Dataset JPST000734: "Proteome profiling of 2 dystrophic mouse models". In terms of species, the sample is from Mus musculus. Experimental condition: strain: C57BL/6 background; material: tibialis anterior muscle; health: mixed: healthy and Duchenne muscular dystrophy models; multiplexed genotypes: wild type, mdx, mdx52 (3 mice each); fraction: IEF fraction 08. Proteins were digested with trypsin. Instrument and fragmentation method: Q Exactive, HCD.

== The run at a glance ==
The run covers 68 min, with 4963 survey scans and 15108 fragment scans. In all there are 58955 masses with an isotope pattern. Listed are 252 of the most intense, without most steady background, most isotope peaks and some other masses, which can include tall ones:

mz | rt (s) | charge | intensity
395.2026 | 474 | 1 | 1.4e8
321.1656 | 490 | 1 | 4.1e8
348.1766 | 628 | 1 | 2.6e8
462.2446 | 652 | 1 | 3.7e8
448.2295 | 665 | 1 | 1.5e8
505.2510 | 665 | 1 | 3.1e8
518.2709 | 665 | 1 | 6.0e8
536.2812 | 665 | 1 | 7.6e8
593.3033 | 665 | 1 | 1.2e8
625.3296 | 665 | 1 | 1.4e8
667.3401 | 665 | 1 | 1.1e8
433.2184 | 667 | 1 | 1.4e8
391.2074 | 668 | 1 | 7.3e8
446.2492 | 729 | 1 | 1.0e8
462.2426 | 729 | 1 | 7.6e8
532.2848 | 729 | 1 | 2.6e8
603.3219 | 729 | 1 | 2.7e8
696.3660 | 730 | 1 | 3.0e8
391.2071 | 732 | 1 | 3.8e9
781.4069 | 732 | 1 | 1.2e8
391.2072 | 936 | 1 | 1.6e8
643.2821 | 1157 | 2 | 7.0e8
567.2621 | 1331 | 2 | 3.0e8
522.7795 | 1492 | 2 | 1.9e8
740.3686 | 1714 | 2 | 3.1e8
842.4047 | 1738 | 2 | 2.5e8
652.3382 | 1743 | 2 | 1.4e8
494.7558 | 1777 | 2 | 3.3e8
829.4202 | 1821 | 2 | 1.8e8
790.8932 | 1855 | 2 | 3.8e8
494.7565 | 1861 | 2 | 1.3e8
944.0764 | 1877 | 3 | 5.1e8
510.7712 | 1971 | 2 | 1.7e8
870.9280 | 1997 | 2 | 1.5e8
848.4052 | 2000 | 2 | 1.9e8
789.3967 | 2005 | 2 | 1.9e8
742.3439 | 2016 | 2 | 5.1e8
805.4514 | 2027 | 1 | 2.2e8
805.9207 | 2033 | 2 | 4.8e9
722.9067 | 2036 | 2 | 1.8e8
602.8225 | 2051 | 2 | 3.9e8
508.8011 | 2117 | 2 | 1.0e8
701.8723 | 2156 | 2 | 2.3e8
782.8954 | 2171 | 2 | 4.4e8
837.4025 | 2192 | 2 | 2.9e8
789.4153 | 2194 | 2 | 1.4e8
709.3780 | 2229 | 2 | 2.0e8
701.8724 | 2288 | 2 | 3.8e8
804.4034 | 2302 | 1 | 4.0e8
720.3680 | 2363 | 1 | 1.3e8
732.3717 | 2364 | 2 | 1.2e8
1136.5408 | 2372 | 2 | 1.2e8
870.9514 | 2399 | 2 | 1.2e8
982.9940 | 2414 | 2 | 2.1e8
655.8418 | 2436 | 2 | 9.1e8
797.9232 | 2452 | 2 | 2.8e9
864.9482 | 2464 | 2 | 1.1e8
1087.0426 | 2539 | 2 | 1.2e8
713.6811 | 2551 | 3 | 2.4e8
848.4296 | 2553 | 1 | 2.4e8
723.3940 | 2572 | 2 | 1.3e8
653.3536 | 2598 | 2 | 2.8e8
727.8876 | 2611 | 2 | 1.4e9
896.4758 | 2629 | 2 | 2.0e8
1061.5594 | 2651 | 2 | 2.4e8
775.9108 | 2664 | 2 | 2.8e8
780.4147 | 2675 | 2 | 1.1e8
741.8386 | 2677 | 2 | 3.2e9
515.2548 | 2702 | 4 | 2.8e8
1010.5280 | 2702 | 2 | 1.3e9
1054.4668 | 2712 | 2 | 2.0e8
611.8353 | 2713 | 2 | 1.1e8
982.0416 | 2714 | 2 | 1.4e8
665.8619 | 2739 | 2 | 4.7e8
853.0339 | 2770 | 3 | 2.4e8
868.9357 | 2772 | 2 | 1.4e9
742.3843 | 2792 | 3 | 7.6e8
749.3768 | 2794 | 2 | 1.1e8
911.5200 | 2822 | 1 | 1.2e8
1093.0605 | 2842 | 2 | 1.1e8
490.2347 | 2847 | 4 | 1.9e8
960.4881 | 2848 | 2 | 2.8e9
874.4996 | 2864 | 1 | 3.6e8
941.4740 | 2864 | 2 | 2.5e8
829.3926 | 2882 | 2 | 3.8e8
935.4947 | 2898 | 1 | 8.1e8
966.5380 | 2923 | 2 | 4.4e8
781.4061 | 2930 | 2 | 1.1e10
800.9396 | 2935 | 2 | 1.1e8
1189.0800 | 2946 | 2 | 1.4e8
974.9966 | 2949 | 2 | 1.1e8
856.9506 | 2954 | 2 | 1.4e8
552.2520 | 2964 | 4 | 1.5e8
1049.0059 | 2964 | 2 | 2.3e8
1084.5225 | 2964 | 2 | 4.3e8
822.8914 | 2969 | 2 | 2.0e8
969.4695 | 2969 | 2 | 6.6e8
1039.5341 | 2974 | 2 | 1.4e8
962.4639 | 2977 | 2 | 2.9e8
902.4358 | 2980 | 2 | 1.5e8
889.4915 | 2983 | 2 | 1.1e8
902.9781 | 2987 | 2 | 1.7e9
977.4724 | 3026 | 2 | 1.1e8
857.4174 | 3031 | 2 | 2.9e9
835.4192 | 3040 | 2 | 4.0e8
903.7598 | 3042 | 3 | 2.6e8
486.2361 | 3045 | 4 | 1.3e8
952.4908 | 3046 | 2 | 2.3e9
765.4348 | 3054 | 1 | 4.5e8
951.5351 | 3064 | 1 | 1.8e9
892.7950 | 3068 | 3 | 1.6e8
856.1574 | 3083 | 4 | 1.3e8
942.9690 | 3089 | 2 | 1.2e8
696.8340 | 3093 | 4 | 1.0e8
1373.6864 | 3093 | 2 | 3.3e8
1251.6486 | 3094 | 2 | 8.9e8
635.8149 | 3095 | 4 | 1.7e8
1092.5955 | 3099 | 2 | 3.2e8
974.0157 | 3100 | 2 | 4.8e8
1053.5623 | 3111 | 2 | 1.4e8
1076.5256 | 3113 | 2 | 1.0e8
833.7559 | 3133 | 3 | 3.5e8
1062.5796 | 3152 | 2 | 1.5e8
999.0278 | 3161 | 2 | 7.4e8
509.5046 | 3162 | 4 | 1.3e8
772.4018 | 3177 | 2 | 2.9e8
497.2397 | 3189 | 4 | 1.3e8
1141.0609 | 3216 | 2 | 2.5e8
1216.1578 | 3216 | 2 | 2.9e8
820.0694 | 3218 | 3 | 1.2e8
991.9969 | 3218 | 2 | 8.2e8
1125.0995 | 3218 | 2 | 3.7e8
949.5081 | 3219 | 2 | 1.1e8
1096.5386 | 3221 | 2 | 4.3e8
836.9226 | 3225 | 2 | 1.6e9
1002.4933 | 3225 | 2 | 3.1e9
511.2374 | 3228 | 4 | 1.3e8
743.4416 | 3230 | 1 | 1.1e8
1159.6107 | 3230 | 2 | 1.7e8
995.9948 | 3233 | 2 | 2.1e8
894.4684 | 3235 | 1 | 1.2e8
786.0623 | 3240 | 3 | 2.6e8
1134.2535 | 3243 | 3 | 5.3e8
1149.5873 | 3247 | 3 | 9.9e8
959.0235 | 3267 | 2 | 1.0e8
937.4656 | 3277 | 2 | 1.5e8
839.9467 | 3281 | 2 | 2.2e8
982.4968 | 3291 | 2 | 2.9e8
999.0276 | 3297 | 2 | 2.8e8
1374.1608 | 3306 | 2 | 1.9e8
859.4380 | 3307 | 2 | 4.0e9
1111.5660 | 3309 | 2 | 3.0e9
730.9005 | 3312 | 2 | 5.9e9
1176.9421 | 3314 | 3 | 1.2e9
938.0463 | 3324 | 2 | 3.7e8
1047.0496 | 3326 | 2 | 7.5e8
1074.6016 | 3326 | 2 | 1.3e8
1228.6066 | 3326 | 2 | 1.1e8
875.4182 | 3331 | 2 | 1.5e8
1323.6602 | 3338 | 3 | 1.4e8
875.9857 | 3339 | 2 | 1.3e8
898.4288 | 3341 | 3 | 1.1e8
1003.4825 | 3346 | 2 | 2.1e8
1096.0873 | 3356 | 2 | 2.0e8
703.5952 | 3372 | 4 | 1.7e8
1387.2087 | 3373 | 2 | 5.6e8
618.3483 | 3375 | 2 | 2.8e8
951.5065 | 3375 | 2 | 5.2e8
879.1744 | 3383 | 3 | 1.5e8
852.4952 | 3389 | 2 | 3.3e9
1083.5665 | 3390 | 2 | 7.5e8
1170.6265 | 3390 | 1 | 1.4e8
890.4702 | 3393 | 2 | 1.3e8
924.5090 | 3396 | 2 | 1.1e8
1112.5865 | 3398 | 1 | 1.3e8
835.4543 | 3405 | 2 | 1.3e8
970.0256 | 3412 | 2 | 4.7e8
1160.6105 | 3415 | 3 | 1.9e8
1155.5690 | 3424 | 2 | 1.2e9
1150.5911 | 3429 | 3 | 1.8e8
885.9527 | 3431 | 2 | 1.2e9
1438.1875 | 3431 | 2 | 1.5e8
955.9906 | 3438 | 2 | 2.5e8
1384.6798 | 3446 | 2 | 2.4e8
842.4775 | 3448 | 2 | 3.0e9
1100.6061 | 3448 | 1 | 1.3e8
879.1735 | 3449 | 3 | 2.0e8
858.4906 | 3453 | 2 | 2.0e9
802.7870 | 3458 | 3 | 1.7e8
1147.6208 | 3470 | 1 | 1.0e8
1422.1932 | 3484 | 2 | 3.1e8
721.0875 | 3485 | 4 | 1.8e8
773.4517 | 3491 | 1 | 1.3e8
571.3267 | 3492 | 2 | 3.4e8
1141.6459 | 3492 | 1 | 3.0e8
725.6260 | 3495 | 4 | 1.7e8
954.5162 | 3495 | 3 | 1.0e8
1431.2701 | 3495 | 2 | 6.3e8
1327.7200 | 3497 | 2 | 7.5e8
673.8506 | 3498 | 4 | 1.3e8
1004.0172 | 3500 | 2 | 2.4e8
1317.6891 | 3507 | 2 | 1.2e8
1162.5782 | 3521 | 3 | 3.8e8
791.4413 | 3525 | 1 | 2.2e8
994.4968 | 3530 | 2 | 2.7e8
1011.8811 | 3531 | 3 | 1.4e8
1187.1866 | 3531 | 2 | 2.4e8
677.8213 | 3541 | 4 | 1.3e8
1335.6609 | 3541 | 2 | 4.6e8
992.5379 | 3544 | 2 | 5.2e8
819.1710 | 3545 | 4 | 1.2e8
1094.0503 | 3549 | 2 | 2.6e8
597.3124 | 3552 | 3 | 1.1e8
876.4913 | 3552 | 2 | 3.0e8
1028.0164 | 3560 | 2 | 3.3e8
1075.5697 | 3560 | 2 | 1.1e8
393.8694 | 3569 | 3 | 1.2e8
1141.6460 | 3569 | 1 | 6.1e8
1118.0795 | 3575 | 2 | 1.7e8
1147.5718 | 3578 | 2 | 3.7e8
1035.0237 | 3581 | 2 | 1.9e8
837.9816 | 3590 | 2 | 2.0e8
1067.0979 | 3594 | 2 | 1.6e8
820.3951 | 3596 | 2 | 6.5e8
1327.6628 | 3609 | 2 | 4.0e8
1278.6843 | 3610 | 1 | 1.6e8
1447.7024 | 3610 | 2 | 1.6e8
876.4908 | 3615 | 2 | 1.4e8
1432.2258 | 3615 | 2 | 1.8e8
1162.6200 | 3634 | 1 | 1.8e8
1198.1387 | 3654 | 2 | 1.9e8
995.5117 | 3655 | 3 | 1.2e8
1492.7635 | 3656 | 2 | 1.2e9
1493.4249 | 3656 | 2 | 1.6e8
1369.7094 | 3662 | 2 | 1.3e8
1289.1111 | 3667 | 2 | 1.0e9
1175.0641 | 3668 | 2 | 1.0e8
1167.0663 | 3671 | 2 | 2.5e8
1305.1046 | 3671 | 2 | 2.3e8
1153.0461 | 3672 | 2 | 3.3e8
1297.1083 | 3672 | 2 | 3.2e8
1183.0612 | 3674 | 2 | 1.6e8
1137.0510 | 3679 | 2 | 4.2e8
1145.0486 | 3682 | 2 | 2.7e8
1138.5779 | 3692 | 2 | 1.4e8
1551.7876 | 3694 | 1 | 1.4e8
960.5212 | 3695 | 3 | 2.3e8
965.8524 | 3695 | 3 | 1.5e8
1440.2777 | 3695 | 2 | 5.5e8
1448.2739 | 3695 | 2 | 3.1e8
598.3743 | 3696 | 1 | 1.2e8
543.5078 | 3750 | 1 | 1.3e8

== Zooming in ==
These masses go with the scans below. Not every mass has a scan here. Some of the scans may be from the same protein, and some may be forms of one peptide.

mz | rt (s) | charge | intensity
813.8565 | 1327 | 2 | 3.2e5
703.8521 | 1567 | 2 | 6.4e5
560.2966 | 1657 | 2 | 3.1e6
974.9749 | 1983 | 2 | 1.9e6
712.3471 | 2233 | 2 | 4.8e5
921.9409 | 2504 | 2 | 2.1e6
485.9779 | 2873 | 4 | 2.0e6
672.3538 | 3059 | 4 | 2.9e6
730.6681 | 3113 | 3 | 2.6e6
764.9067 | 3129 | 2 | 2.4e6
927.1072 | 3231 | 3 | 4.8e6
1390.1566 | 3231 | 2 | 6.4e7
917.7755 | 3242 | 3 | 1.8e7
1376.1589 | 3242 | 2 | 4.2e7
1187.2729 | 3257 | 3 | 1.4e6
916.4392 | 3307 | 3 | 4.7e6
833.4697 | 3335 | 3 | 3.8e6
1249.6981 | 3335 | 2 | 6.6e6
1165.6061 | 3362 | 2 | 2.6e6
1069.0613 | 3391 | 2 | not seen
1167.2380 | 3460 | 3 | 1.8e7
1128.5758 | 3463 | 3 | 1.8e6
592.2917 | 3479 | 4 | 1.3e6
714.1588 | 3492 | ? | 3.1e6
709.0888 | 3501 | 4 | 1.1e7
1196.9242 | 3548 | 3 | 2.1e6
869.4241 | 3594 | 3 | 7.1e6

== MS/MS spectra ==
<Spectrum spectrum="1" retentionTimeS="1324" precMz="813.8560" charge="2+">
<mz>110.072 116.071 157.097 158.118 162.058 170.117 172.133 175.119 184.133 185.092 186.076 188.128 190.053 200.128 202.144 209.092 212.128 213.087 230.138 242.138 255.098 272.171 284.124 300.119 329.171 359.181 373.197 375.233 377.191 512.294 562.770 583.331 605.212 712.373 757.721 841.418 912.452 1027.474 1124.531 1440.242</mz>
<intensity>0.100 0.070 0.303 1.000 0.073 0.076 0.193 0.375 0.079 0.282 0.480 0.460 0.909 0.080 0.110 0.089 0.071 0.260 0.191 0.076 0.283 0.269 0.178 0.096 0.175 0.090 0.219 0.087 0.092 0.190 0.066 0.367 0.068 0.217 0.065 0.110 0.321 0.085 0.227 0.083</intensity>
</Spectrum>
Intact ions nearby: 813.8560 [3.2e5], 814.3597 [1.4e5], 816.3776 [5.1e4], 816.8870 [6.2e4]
Proposed peptides:
1) (+42.01)-M(+15.99)EPSPDAEEAHTVR (confident)
What each peak is:
110.072  imm(H)
162.058  a1+
175.119  y1+
190.053  b1+
255.098  b2-CH4SO+
284.124  int(PDA)
300.119  int(SPD)
375.233  y3+
512.294  y4+
562.770  y10++
583.331  y5+
712.373  y6+
841.418  y7+
912.452  y8+
1027.474  y9+
1124.531  y10+

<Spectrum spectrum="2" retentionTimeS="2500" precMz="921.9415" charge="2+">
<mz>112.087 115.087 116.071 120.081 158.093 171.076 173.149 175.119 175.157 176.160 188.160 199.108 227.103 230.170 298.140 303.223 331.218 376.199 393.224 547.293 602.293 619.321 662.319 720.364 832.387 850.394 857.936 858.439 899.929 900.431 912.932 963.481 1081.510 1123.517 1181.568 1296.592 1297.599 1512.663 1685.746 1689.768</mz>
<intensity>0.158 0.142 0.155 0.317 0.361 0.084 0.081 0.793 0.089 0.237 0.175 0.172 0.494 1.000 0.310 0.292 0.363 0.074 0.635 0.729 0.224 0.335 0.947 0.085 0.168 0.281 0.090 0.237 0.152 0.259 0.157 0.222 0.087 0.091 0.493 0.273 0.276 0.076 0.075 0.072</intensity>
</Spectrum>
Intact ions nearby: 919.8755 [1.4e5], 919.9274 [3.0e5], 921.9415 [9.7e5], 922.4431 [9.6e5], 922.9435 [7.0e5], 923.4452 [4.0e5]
Proposed peptides:
1) (+229.16)-TTDDTSLC(+57.02)TPEAFR (confident)
What each peak is:
112.087  imm(R-NH3)
120.081  imm(F)
158.093  y1-NH3+
175.119  y1+
199.108  int(TP)
227.103  int(PE)
230.170  cleaved tag
298.140  int(PEA)
303.223  a1+
331.218  b1+
376.199  y3-NH3+
393.224  y3+
547.293  b3+
602.293  y5-NH3+
619.321  y5+
662.319  b4+
720.364  y6+
832.387  b6-H2O+
850.394  b6+
912.932  p-H2O++
963.481  b7+
1123.517  b8+
1181.568  y10+
1296.592  y11+
1297.599  y11+ 13C
1512.663  y13+

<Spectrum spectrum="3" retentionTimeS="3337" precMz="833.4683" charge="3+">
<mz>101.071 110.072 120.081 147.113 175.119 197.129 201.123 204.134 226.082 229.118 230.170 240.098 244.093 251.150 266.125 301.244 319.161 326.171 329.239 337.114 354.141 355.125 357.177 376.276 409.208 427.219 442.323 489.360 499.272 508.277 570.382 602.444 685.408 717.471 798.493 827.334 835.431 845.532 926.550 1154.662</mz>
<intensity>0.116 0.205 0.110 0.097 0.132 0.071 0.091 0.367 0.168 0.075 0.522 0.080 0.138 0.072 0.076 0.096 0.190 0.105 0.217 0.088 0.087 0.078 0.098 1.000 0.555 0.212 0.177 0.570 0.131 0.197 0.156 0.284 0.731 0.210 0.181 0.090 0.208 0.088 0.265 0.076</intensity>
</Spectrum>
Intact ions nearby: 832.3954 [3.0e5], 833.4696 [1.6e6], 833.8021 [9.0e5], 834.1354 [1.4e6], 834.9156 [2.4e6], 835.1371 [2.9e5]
Proposed peptides:
1) (+229.16)-VLQDLQLDQENQQDLLK(+229.16) (confident)
What each peak is:
101.071  imm(Q)
201.123  int(DL-CO)
229.118  int(DL)
230.170  cleaved tag
244.093  int(QD)
301.244  a1+
329.239  b1+
357.177  int(LQD)
376.276  y1+
442.323  b2+
489.360  y2+
570.382  b3+
602.444  y3+
685.408  b4+
717.471  y4+
798.493  b5+
845.532  y5+
926.550  b6+
1154.662  b8+

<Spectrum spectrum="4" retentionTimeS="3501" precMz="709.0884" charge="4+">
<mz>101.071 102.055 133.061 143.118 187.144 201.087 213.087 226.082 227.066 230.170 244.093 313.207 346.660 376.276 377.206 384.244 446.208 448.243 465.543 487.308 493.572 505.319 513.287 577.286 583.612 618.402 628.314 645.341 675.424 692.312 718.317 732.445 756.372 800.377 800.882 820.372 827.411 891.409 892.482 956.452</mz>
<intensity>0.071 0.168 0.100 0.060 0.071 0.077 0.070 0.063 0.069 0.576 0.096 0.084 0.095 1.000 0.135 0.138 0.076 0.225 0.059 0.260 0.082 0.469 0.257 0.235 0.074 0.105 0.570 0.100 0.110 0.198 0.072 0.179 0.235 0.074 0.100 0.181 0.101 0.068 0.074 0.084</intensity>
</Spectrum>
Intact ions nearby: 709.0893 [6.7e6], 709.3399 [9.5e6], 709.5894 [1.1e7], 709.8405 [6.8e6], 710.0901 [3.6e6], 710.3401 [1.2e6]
Proposed peptides:
1) (+229.16)-M(+15.99)AEDQAETIANLIEEC(+57.02)GGLEK(+229.16) plus a calcium ion in place of two protons (+37.947 Da), site not determined (fairly confident)
What each peak is:
101.071  imm(Q)
102.055  imm(E)
201.087  int(AE)
230.170  cleaved tag
244.093  int(DQ)
376.276  y1+
377.206  b1+
384.244  b2-CH4SO+
448.243  b2+
487.308  y2-H2O+
505.319  y2+
513.287  b3-CH4SO+
577.286  b3+
618.402  y3+
628.314  b4-CH4SO+
675.424  y4+
692.312  b4+
732.445  y5+
756.372  b5-CH4SO+
800.377  y12++
800.882  y12++ 13C
820.372  b5+
827.411  b6-CH4SO+
891.409  b6+
892.482  y6+
956.452  b7-CH4SO+

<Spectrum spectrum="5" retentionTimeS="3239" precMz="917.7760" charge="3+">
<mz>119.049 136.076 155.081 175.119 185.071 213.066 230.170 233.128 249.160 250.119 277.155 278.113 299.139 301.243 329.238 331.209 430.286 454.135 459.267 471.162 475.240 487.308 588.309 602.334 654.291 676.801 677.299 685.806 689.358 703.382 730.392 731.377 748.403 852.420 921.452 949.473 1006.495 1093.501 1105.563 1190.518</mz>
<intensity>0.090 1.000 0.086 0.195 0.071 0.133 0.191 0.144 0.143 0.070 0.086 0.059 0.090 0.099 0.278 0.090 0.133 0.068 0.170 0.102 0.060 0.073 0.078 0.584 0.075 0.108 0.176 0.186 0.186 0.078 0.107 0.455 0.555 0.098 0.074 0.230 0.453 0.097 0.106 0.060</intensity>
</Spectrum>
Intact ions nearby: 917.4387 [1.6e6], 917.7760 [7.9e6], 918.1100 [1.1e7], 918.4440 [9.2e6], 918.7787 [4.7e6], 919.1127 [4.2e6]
Proposed peptides:
1) (+229.16)-VTGDEW(+3.99)GDNYYLVGPYTEQGVR (fairly confident)
What each peak is:
136.076  imm(Y)
155.081  int(GP)
175.119  y1+
230.170  cleaved tag
249.160  int(YL-CO)
250.119  int(NY-CO)
277.155  int(YL)
278.113  int(NY)
301.243  a1+
329.238  b1+
331.209  y3+
430.286  b2+
459.267  y4+
475.240  y8++
487.308  b3+
588.309  y5+
602.334  b4+
689.358  y6+
703.382  a5+
731.377  b5+
852.420  y7+
921.452  b6+
949.473  y8+
1006.495  y9+
1093.501  b8+
1105.563  y10+
1190.518  b9-NH3+

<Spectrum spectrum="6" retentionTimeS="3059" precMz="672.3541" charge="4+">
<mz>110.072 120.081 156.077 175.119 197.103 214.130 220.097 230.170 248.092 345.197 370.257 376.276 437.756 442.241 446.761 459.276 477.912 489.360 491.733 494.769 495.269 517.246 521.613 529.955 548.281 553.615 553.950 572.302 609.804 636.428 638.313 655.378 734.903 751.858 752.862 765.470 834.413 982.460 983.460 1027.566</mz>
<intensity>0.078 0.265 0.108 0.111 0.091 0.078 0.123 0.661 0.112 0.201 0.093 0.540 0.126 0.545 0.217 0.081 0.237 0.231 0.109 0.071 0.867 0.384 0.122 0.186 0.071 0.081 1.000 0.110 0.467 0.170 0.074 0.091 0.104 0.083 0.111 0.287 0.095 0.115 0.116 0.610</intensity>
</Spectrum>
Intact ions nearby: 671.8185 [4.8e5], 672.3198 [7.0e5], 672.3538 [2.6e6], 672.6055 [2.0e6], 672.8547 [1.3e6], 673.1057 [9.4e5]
Proposed peptides:
1) (+229.16)-DGDK(+229.16)N(+0.98)NDGRIDFDEFLK(+229.16) (fairly confident)
2) (+229.16)-DGDK(+229.16)NN(+0.98)DGRIDFDEFLK(+229.16) (doubtful)
The fragments leave the site open.
What each peak is (top candidate):
120.081  imm(F)
214.130  int(GR)
230.170  cleaved tag
345.197  b1+
376.276  y1+
437.756  b4++
442.241  int(DGRI)
477.912  b9+++
489.360  y2+
495.269  b5++
517.246  b3+
553.950  b11+++
609.804  b7++
636.428  y3+
638.313  b8++
734.903  y10++
765.470  y4+
1027.566  y6+

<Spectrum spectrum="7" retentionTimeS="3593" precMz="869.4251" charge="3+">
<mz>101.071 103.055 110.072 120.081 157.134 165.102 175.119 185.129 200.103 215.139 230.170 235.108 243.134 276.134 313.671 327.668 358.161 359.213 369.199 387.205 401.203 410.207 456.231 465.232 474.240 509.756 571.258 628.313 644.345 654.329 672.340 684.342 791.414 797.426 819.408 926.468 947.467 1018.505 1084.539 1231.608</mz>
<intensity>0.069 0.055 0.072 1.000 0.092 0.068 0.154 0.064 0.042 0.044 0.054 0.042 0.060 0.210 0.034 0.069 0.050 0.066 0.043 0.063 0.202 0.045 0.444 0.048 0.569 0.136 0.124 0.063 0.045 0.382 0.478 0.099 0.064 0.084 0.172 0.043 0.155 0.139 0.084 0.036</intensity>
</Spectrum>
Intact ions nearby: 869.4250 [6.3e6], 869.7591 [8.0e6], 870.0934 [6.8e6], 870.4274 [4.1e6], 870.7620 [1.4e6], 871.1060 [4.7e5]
Proposed peptides:
1) (+229.16)-EDPTFQALEDFGTELIDSGHR (confident)
What each peak is:
101.071  imm(Q)
110.072  imm(H)
120.081  imm(F)
157.134  int(AL-CO)
175.119  y1+
185.129  int(AL)
200.103  int(QA)
215.139  int(LE-CO)
230.170  cleaved tag
243.134  int(LE)
276.134  int(FQ)
358.161  int(LED)
359.213  b1+
369.199  y3+
401.203  int(GTEL)
456.231  y4+
474.240  b2+
571.258  y5+
644.345  a4+
654.329  b4-H2O+
672.340  b4+
684.342  y6+
791.414  a5+
797.426  y7+
819.408  b5+
926.468  y8+
947.467  b6+
1018.505  b7+
1084.539  y10+
1231.608  y11+

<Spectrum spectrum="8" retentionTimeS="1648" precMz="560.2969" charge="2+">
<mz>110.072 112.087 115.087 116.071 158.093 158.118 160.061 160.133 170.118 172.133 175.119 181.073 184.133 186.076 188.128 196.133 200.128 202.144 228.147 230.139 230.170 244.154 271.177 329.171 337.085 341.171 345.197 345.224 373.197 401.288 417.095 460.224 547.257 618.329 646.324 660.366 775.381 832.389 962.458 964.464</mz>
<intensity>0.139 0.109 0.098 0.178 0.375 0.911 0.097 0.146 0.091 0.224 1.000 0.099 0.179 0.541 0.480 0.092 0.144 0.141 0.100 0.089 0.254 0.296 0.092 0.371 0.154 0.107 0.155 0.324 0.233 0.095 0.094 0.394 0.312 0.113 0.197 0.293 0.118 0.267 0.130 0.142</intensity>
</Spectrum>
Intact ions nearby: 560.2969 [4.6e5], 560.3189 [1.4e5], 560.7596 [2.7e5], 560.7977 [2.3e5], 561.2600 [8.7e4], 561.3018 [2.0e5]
Proposed peptides:
1) (+229.16)-DDSVEGLR (confident)
What each peak is:
112.087  imm(R-NH3)
158.093  y1-NH3+
175.119  y1+
230.170  cleaved tag
271.177  y2-NH3+
345.197  b1+
345.224  y3+
460.224  b2+
547.257  b3+
618.329  a4+
646.324  b4+
660.366  y6+
832.389  b6+

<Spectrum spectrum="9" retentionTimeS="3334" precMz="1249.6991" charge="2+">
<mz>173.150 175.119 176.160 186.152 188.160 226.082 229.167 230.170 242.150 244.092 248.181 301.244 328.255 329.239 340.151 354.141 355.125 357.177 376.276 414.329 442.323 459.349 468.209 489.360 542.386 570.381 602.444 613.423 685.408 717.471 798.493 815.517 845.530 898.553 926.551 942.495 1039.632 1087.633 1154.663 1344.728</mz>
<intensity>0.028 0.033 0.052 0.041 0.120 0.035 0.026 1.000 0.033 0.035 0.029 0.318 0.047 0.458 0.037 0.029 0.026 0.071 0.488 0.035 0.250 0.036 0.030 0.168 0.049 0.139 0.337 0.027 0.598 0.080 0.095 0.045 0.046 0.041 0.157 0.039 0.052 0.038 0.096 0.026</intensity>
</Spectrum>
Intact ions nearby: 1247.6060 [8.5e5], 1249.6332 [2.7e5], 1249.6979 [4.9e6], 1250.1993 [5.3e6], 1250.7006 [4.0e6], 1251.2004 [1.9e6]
Same neutral mass as scan 3, in a different charge state and at about the same time. Shared peaks include that scan's b5+, b6+, b8+, y1+, y2+, y3+, y4+ and y5+.
Proposed peptides:
1) (+229.16)-VLQDLQLDQENQQDLLK(+229.16) (confident)
What each peak is:
230.170  cleaved tag
242.150  int(LQ)
244.092  int(QD)
301.244  a1+
329.239  b1+
357.177  int(LQD)
376.276  y1+
414.329  a2+
442.323  b2+
489.360  y2+
542.386  a3+
570.381  b3+
602.444  y3+
685.408  b4+
717.471  y4+
798.493  b5+
845.530  y5+
898.553  a6+
926.551  b6+
1039.632  b7+
1087.633  y7+
1154.663  b8+
1344.728  y9+

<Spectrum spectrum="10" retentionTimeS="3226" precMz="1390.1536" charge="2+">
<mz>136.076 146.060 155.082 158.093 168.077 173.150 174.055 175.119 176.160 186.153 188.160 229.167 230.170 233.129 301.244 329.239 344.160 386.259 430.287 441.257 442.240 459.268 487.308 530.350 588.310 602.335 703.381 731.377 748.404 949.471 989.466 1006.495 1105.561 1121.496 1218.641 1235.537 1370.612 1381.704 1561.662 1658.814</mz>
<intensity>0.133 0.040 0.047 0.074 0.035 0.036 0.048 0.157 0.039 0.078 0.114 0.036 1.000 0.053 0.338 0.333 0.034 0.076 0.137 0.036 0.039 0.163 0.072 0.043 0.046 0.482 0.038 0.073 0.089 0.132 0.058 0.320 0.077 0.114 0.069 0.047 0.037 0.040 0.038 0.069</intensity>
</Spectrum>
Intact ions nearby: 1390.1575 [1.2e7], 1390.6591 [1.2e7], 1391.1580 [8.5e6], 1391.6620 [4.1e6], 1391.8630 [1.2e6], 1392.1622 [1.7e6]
Relative to scan 5, the neutral mass is about 27.99 Da heavier. The peaks in common include that scan's b4+, b5+, y1+, y4+, y5+, y8+, y9+ and y10+. Moved by the same mass: scan 5's b8+ to 1121.496.
Proposed peptides:
1) (+229.16)-VTGDEW(+31.99)GDNYYLVGPYTEQGVR (fairly confident)
What each peak is:
136.076  imm(Y)
155.082  int(GP)
158.093  y1-NH3+
175.119  y1+
230.170  cleaved tag
301.244  a1+
329.239  b1+
430.287  b2+
441.257  y4-H2O+
442.240  y4-NH3+
459.268  y4+
487.308  b3+
588.310  y5+
602.335  b4+
703.381  a5+
731.377  b5+
949.471  y8+
989.466  y9-NH3+
1006.495  y9+
1105.561  y10+
1121.496  b8+
1218.641  y11+
1235.537  b9+
1381.704  y12+
1561.662  b11+
1658.814  y14+

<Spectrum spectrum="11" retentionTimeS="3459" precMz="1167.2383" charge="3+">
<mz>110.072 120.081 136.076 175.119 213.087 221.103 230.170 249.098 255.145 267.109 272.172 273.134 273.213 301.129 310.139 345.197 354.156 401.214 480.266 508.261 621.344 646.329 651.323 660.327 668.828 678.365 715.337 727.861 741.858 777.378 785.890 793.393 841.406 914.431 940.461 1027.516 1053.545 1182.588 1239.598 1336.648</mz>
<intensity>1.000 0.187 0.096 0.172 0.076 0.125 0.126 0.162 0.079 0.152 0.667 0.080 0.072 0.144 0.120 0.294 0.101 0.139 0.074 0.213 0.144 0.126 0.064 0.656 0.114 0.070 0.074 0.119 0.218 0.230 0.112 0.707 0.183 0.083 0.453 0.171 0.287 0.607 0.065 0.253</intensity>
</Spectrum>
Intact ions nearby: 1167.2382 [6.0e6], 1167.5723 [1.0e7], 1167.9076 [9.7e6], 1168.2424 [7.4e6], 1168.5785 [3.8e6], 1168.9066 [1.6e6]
Proposed peptides:
1) (+229.16)-DYLGDFIEHYAQLGPSQPPDLAQAQDEPR (confident)
What each peak is:
110.072  imm(H)
120.081  imm(F)
136.076  imm(Y)
175.119  y1+
213.087  int(PD)
230.170  cleaved tag
249.098  int(EH-H2O)
255.145  y2-NH3+
267.109  int(EH)
272.172  y2+
273.134  int(HY-CO)
301.129  int(HY)
310.139  int(PPD)
345.197  b1+
401.214  y3+
480.266  a2+
508.261  b2+
621.344  b3+
651.323  b9-H2O++
660.327  b9++
668.828  y12++
678.365  b4+
715.337  y6+
741.858  b10++
777.378  b11++
793.393  b5+
841.406  b12++
914.431  y8+
940.461  b6+
1027.516  y9+
1053.545  b7+
1182.588  b8+
1239.598  y11+
1336.648  y12+

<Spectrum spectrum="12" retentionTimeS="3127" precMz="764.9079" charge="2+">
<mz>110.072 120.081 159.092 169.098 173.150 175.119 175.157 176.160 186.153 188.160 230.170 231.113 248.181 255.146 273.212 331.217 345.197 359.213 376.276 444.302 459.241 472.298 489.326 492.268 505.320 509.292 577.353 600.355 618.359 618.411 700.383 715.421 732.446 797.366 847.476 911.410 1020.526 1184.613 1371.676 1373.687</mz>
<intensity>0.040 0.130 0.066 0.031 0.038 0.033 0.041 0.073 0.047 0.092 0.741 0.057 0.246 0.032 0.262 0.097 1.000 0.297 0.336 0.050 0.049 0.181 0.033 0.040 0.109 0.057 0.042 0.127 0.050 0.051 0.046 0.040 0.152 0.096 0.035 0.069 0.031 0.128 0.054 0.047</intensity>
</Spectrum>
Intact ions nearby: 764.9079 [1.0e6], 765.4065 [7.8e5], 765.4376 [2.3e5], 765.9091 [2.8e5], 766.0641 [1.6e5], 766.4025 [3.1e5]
Proposed peptides:
1) (+229.16)-DFW(+3.99)DNLEK(+229.16) (fairly confident)
What each peak is:
120.081  imm(F)
159.092  imm(W)
230.170  cleaved tag
345.197  b1+
376.276  y1+
492.268  b2+
505.320  y2+
618.411  y3+
715.421  y4-NH3+
732.446  y4+
797.366  b4+
847.476  y5+
911.410  b5+
1020.526  y6-NH3+
1184.613  y7+

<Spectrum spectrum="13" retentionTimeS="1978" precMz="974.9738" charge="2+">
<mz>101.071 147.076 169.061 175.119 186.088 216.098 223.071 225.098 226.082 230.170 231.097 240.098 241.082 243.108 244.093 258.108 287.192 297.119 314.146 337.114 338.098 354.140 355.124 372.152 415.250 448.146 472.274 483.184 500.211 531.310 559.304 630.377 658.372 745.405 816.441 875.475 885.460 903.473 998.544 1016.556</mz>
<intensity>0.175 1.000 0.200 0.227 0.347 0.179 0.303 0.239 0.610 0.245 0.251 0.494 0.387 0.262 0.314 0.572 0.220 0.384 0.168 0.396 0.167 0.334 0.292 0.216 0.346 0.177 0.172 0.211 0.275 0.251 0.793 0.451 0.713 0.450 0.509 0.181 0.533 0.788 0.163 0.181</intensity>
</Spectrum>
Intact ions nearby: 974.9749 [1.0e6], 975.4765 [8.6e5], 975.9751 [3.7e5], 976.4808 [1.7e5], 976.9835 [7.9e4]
Proposed peptides:
1) (+229.16)-GQGSVSASITEGQQNEQ (confident)
What each peak is:
101.071  imm(Q)
147.076  y1+
186.088  int(QG)
216.098  int(NE-CO)
226.082  int(NE-H2O)
230.170  cleaved tag
231.097  int(TE)
243.108  int(QN)
244.093  int(NE)
258.108  y2-H2O+
287.192  b1+
314.146  int(GQQ)
372.152  y3-H2O+
415.250  b2+
472.274  b3+
500.211  y4-H2O+
531.310  a4+
559.304  b4+
630.377  a5+
658.372  b5+
745.405  b6+
816.441  b7+
875.475  a8+
885.460  b8-H2O+
903.473  b8+
998.544  b9-H2O+
1016.556  b9+

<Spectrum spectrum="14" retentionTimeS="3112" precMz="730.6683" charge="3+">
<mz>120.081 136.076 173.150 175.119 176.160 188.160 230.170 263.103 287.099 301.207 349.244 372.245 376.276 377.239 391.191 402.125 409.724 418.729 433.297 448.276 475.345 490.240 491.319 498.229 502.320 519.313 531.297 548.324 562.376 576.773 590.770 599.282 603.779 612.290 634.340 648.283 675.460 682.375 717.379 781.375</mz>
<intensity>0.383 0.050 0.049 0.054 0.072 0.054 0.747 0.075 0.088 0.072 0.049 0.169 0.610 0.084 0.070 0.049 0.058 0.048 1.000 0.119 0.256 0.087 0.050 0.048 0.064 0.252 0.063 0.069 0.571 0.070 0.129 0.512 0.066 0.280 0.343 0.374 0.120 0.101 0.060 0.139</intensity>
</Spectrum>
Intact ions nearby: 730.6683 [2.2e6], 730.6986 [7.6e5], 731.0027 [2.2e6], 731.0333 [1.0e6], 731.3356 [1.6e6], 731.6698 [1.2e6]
Proposed peptides:
1) (+229.16)-AAFDM(+15.99)FDADGGGDISVK(+100.02)E (tentative)
What each peak is:
120.081  imm(F)
230.170  cleaved tag
301.207  b1+
372.245  b2+
491.319  a3+
519.313  b3+
634.340  b4+
717.379  b5-CH4SO+
781.375  b5+

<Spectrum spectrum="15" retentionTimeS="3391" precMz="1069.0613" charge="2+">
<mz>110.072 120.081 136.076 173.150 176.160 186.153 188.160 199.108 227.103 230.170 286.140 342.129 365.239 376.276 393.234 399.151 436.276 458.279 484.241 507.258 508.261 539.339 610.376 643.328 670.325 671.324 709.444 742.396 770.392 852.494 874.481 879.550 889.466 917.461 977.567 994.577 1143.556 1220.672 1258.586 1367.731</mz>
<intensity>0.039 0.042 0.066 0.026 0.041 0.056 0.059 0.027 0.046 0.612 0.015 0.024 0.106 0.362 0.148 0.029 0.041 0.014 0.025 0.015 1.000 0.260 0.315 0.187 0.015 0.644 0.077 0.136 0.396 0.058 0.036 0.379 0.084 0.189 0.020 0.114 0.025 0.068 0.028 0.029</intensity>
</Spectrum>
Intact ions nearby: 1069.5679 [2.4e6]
Proposed peptides:
1) (+229.16)-YDYVFPEN(+0.98)GLVAYK(+229.16) (fairly confident)
What each peak is:
120.081  imm(F)
136.076  imm(Y)
199.108  int(PE-CO)
227.103  int(PE)
230.170  cleaved tag
286.140  int(N(+0.98)GL)
342.129  int(PEN(+0.98))
365.239  a1+
376.276  y1+
393.234  b1+
399.151  int(PEN(+0.98)G)
507.258  int(YVFP)
508.261  b2+
539.339  y2+
610.376  y3+
643.328  a3+
671.324  b3+
709.444  y4+
742.396  a4+
770.392  b4+
879.550  y6+
889.466  a5+
917.461  b5+
994.577  y7+
1143.556  b7+
1220.672  y9+
1258.586  b8+
1367.731  y10+

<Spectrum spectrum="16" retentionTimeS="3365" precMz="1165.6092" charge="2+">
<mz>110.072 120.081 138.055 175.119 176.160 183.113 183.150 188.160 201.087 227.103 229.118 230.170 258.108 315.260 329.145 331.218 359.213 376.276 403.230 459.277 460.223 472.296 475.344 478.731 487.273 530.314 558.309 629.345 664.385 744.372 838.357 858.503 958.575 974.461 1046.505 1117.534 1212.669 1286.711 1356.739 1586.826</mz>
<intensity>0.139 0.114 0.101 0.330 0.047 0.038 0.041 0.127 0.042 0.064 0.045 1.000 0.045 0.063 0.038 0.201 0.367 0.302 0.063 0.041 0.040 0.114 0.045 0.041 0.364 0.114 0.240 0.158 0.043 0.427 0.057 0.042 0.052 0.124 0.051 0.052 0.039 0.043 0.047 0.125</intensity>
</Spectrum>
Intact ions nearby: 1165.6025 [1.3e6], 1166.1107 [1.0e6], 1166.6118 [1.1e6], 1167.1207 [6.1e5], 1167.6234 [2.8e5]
Proposed peptides:
1) (+229.16)-EQAADTEAAQEVTQLLVER (confident)
What each peak is:
175.119  y1+
201.087  int(EA)
229.118  int(EV)
230.170  cleaved tag
258.108  int(QE)
329.145  int(AQE)
331.218  a1+
359.213  b1+
403.230  y3+
459.277  a2+
487.273  b2+
530.314  a3+
558.309  b3+
629.345  b4+
744.372  b5+
858.503  y7+
974.461  b7+
1356.739  y12+
1586.826  y14+

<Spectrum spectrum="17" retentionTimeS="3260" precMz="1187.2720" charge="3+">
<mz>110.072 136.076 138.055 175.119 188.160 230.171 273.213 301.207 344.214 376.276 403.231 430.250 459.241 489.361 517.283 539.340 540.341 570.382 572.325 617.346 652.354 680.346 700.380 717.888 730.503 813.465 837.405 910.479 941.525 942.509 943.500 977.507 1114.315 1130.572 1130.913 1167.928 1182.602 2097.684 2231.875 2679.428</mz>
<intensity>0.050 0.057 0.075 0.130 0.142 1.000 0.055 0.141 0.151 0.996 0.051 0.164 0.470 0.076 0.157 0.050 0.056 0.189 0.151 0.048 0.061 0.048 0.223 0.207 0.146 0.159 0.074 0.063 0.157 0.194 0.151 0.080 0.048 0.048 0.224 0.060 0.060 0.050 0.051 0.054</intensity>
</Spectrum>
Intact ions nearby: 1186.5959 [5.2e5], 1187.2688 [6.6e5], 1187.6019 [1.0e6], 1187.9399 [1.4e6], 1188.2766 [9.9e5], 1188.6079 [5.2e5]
Proposed peptides:
1) (+229.16)-NDLQLQVQAEQDNLNDAEERC(+57.02)DQLIK(+229.16) via the M+2 peak (fairly confident)
What each peak is:
230.171  cleaved tag
344.214  b1+
376.276  y1+
459.241  b2+
489.361  y2+
572.325  b3+
700.380  b4+
730.503  y4+
813.465  b5+
941.525  b6+

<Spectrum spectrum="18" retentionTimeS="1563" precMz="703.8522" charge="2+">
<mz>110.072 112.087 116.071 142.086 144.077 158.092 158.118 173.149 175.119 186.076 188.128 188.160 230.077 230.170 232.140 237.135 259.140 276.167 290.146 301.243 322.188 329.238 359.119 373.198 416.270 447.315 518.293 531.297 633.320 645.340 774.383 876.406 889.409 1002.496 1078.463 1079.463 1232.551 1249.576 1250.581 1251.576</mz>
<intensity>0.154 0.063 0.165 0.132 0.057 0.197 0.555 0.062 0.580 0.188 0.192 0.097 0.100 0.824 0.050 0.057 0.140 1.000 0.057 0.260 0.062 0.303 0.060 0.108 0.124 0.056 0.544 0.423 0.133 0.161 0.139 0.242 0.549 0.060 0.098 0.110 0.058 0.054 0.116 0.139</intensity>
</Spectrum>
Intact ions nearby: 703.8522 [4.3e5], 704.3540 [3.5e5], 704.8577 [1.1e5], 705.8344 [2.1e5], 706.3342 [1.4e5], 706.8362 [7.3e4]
Proposed peptides:
1) (+229.16)-VSDNEDLETR (confident)
What each peak is:
112.087  imm(R-NH3)
158.092  y1-NH3+
175.119  y1+
230.077  int(DN)
230.170  cleaved tag
259.140  y2-NH3+
276.167  y2+
301.243  a1+
329.238  b1+
359.119  int(DNE)
416.270  b2+
518.293  y4+
531.297  b3+
633.320  y5+
645.340  b4+
774.383  b5+
876.406  y7+
889.409  b6+
1002.496  b7+
1078.463  y9+
1079.463  y9+ 13C

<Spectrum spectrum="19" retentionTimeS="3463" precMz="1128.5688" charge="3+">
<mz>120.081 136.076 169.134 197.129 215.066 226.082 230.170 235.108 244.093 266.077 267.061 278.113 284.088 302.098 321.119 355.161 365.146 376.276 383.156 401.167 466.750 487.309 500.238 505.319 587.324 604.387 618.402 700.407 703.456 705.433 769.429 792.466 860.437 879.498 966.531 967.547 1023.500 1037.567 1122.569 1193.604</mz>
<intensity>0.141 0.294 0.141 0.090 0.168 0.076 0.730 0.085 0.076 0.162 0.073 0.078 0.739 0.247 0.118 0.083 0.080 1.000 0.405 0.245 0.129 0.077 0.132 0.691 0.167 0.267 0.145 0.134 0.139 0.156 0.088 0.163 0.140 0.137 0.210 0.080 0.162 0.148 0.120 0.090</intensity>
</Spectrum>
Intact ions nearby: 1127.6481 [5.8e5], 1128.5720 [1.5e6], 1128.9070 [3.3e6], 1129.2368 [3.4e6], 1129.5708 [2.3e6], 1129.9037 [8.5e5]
Proposed peptides:
1) (+229.16)-EK(+100.02)LC(+57.02)YVALDFEQEM(+15.99)ATAASSSSLEK(+229.16) via the M+2 peak (fairly confident)
What each peak is:
120.081  imm(F)
136.076  imm(Y)
230.170  cleaved tag
376.276  y1+
487.309  y2-H2O+
505.319  y2+
587.324  b2+
618.402  y3+
700.407  b3+
705.433  y4+
792.466  y5+
860.437  b4+
879.498  y6+
966.531  y7+
1023.500  b5+
1037.567  y8+
1122.569  b6+
1193.604  b7+

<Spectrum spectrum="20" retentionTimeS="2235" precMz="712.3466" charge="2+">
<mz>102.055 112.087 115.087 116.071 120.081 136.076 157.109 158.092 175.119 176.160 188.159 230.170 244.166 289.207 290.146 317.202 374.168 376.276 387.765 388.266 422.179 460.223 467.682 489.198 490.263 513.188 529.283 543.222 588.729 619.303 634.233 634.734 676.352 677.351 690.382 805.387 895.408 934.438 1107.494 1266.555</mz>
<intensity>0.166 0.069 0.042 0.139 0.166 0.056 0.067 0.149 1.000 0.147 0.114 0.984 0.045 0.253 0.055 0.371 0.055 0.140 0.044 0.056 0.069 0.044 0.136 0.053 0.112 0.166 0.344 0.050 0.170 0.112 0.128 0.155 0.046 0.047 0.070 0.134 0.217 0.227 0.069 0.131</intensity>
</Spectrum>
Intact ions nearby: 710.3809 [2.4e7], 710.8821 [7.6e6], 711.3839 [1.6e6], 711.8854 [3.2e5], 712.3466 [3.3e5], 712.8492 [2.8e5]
Proposed peptides:
1) (+229.16)-SPDFEEVTDR (confident)
What each peak is:
102.055  imm(E)
112.087  imm(R-NH3)
120.081  imm(F)
157.109  y1-H2O+
158.092  y1-NH3+
175.119  y1+
230.170  cleaved tag
289.207  a1+
290.146  y2+
317.202  b1+
374.168  y3-NH3+
489.198  int(PDFE)
490.263  y4+
529.283  b3+
619.303  y5+
676.352  b4+
805.387  b5+
895.408  y7+
934.438  b6+
1107.494  y9+

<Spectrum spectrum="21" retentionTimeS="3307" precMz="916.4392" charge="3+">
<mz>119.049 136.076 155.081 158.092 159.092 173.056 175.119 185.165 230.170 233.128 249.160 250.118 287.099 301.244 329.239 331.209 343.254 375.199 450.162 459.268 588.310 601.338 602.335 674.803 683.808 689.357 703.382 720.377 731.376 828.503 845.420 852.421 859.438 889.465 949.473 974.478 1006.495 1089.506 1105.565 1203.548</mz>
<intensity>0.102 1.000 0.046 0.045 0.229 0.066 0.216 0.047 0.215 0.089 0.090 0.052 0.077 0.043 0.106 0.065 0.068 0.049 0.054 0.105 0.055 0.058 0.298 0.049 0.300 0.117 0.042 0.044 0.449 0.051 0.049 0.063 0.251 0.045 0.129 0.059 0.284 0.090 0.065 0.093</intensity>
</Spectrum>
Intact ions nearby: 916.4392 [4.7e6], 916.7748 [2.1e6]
Against scan 5, the neutral mass is about 4.01 Da lighter. The peaks in common include scan 5's y3+, y4+, y5+, y6+, y7+, y8+, y9+ and y10+. Moved by the same mass: that scan's b8+ to 1089.506.
Proposed peptides:
1) (+229.16)-VTGDEWGDNYYLVGPYTEQGVR (fairly confident)
What each peak is:
136.076  imm(Y)
155.081  int(GP)
158.092  y1-NH3+
159.092  imm(W)
173.056  int(GD)
175.119  y1+
230.170  cleaved tag
287.099  int(GDN)
301.244  a1+
329.239  b1+
331.209  y3+
450.162  int(GDNY)
459.268  y4+
588.310  y5+
602.335  b4+
689.357  y6+
703.382  a5+
731.376  b5+
852.421  y7+
949.473  y8+
974.478  b7+
1006.495  y9+
1089.506  b8+
1105.565  y10+
1203.548  b9+

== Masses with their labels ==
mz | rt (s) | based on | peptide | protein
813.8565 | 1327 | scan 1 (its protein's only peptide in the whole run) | (+42.01)-M(+15.99)EPSPDAEEAHTVR | Smtnl2 (rests on one peptide)
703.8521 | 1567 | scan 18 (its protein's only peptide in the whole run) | (+229.16)-VSDNEDLETR | Cmya5 (rests on one peptide)
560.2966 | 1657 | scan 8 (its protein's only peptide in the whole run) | (+229.16)-DDSVEGLR | Vps36 (rests on one peptide)
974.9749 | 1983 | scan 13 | (+229.16)-GQGSVSASITEGQQNEQ | Sec13
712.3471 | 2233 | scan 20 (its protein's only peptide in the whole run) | (+229.16)-SPDFEEVTDR | Irf8 (rests on one peptide)
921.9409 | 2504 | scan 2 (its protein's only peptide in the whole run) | (+229.16)-TTDDTSLC(+57.02)TPEAFR | Dgka (rests on one peptide)
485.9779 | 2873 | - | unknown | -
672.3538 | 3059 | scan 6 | (+229.16)-DGDK(+229.16)N(+0.98)NDGRIDFDEFLK(+229.16) (site uncertain) | Tnnc2
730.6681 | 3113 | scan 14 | (+229.16)-AAFDM(+15.99)FDADGGGDISVK(+100.02)E (only a guess) | Tnnc2, if the peptide is right
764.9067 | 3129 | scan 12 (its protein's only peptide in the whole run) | (+229.16)-DFW(+3.99)DNLEK(+229.16) | Apoa1 (rests on one peptide)
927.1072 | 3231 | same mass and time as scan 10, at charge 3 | (+229.16)-VTGDEW(+31.99)GDNYYLVGPYTEQGVR | Gys1
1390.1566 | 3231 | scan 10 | (+229.16)-VTGDEW(+31.99)GDNYYLVGPYTEQGVR | Gys1
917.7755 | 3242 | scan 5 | (+229.16)-VTGDEW(+3.99)GDNYYLVGPYTEQGVR | Gys1
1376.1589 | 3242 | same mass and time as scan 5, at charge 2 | (+229.16)-VTGDEW(+3.99)GDNYYLVGPYTEQGVR | Gys1
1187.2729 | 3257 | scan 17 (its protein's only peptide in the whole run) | (+229.16)-NDLQLQVQAEQDNLNDAEERC(+57.02)DQLIK(+229.16) via the M+2 peak | Myh6 (rests on one peptide)
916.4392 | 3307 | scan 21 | (+229.16)-VTGDEWGDNYYLVGPYTEQGVR | Gys1
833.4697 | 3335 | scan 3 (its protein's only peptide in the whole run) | (+229.16)-VLQDLQLDQENQQDLLK(+229.16) | Lztfl1 (rests on one peptide)
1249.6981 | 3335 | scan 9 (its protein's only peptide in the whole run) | (+229.16)-VLQDLQLDQENQQDLLK(+229.16) | Lztfl1 (rests on one peptide)
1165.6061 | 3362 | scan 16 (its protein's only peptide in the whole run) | (+229.16)-EQAADTEAAQEVTQLLVER | Ap3d1 (rests on one peptide)
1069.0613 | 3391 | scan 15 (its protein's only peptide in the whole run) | (+229.16)-YDYVFPEN(+0.98)GLVAYK(+229.16) | Pmm2 (rests on one peptide)
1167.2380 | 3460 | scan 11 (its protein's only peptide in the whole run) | (+229.16)-DYLGDFIEHYAQLGPSQPPDLAQAQDEPR | Pura (rests on one peptide)
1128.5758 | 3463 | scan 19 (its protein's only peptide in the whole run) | (+229.16)-EK(+100.02)LC(+57.02)YVALDFEQEM(+15.99)ATAASSSSLEK(+229.16) via the M+2 peak | Actg1 (or a close relative) (rests on one peptide)
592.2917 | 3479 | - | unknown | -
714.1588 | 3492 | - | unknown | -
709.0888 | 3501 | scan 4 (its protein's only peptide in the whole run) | (+229.16)-M(+15.99)AEDQAETIANLIEEC(+57.02)GGLEK(+229.16) with a calcium ion in place of two protons (+37.947 Da); the site is not settled | Kpna4 (rests on one peptide)
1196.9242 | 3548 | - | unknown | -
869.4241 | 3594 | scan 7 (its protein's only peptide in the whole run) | (+229.16)-EDPTFQALEDFGTELIDSGHR | Spta1 (rests on one peptide)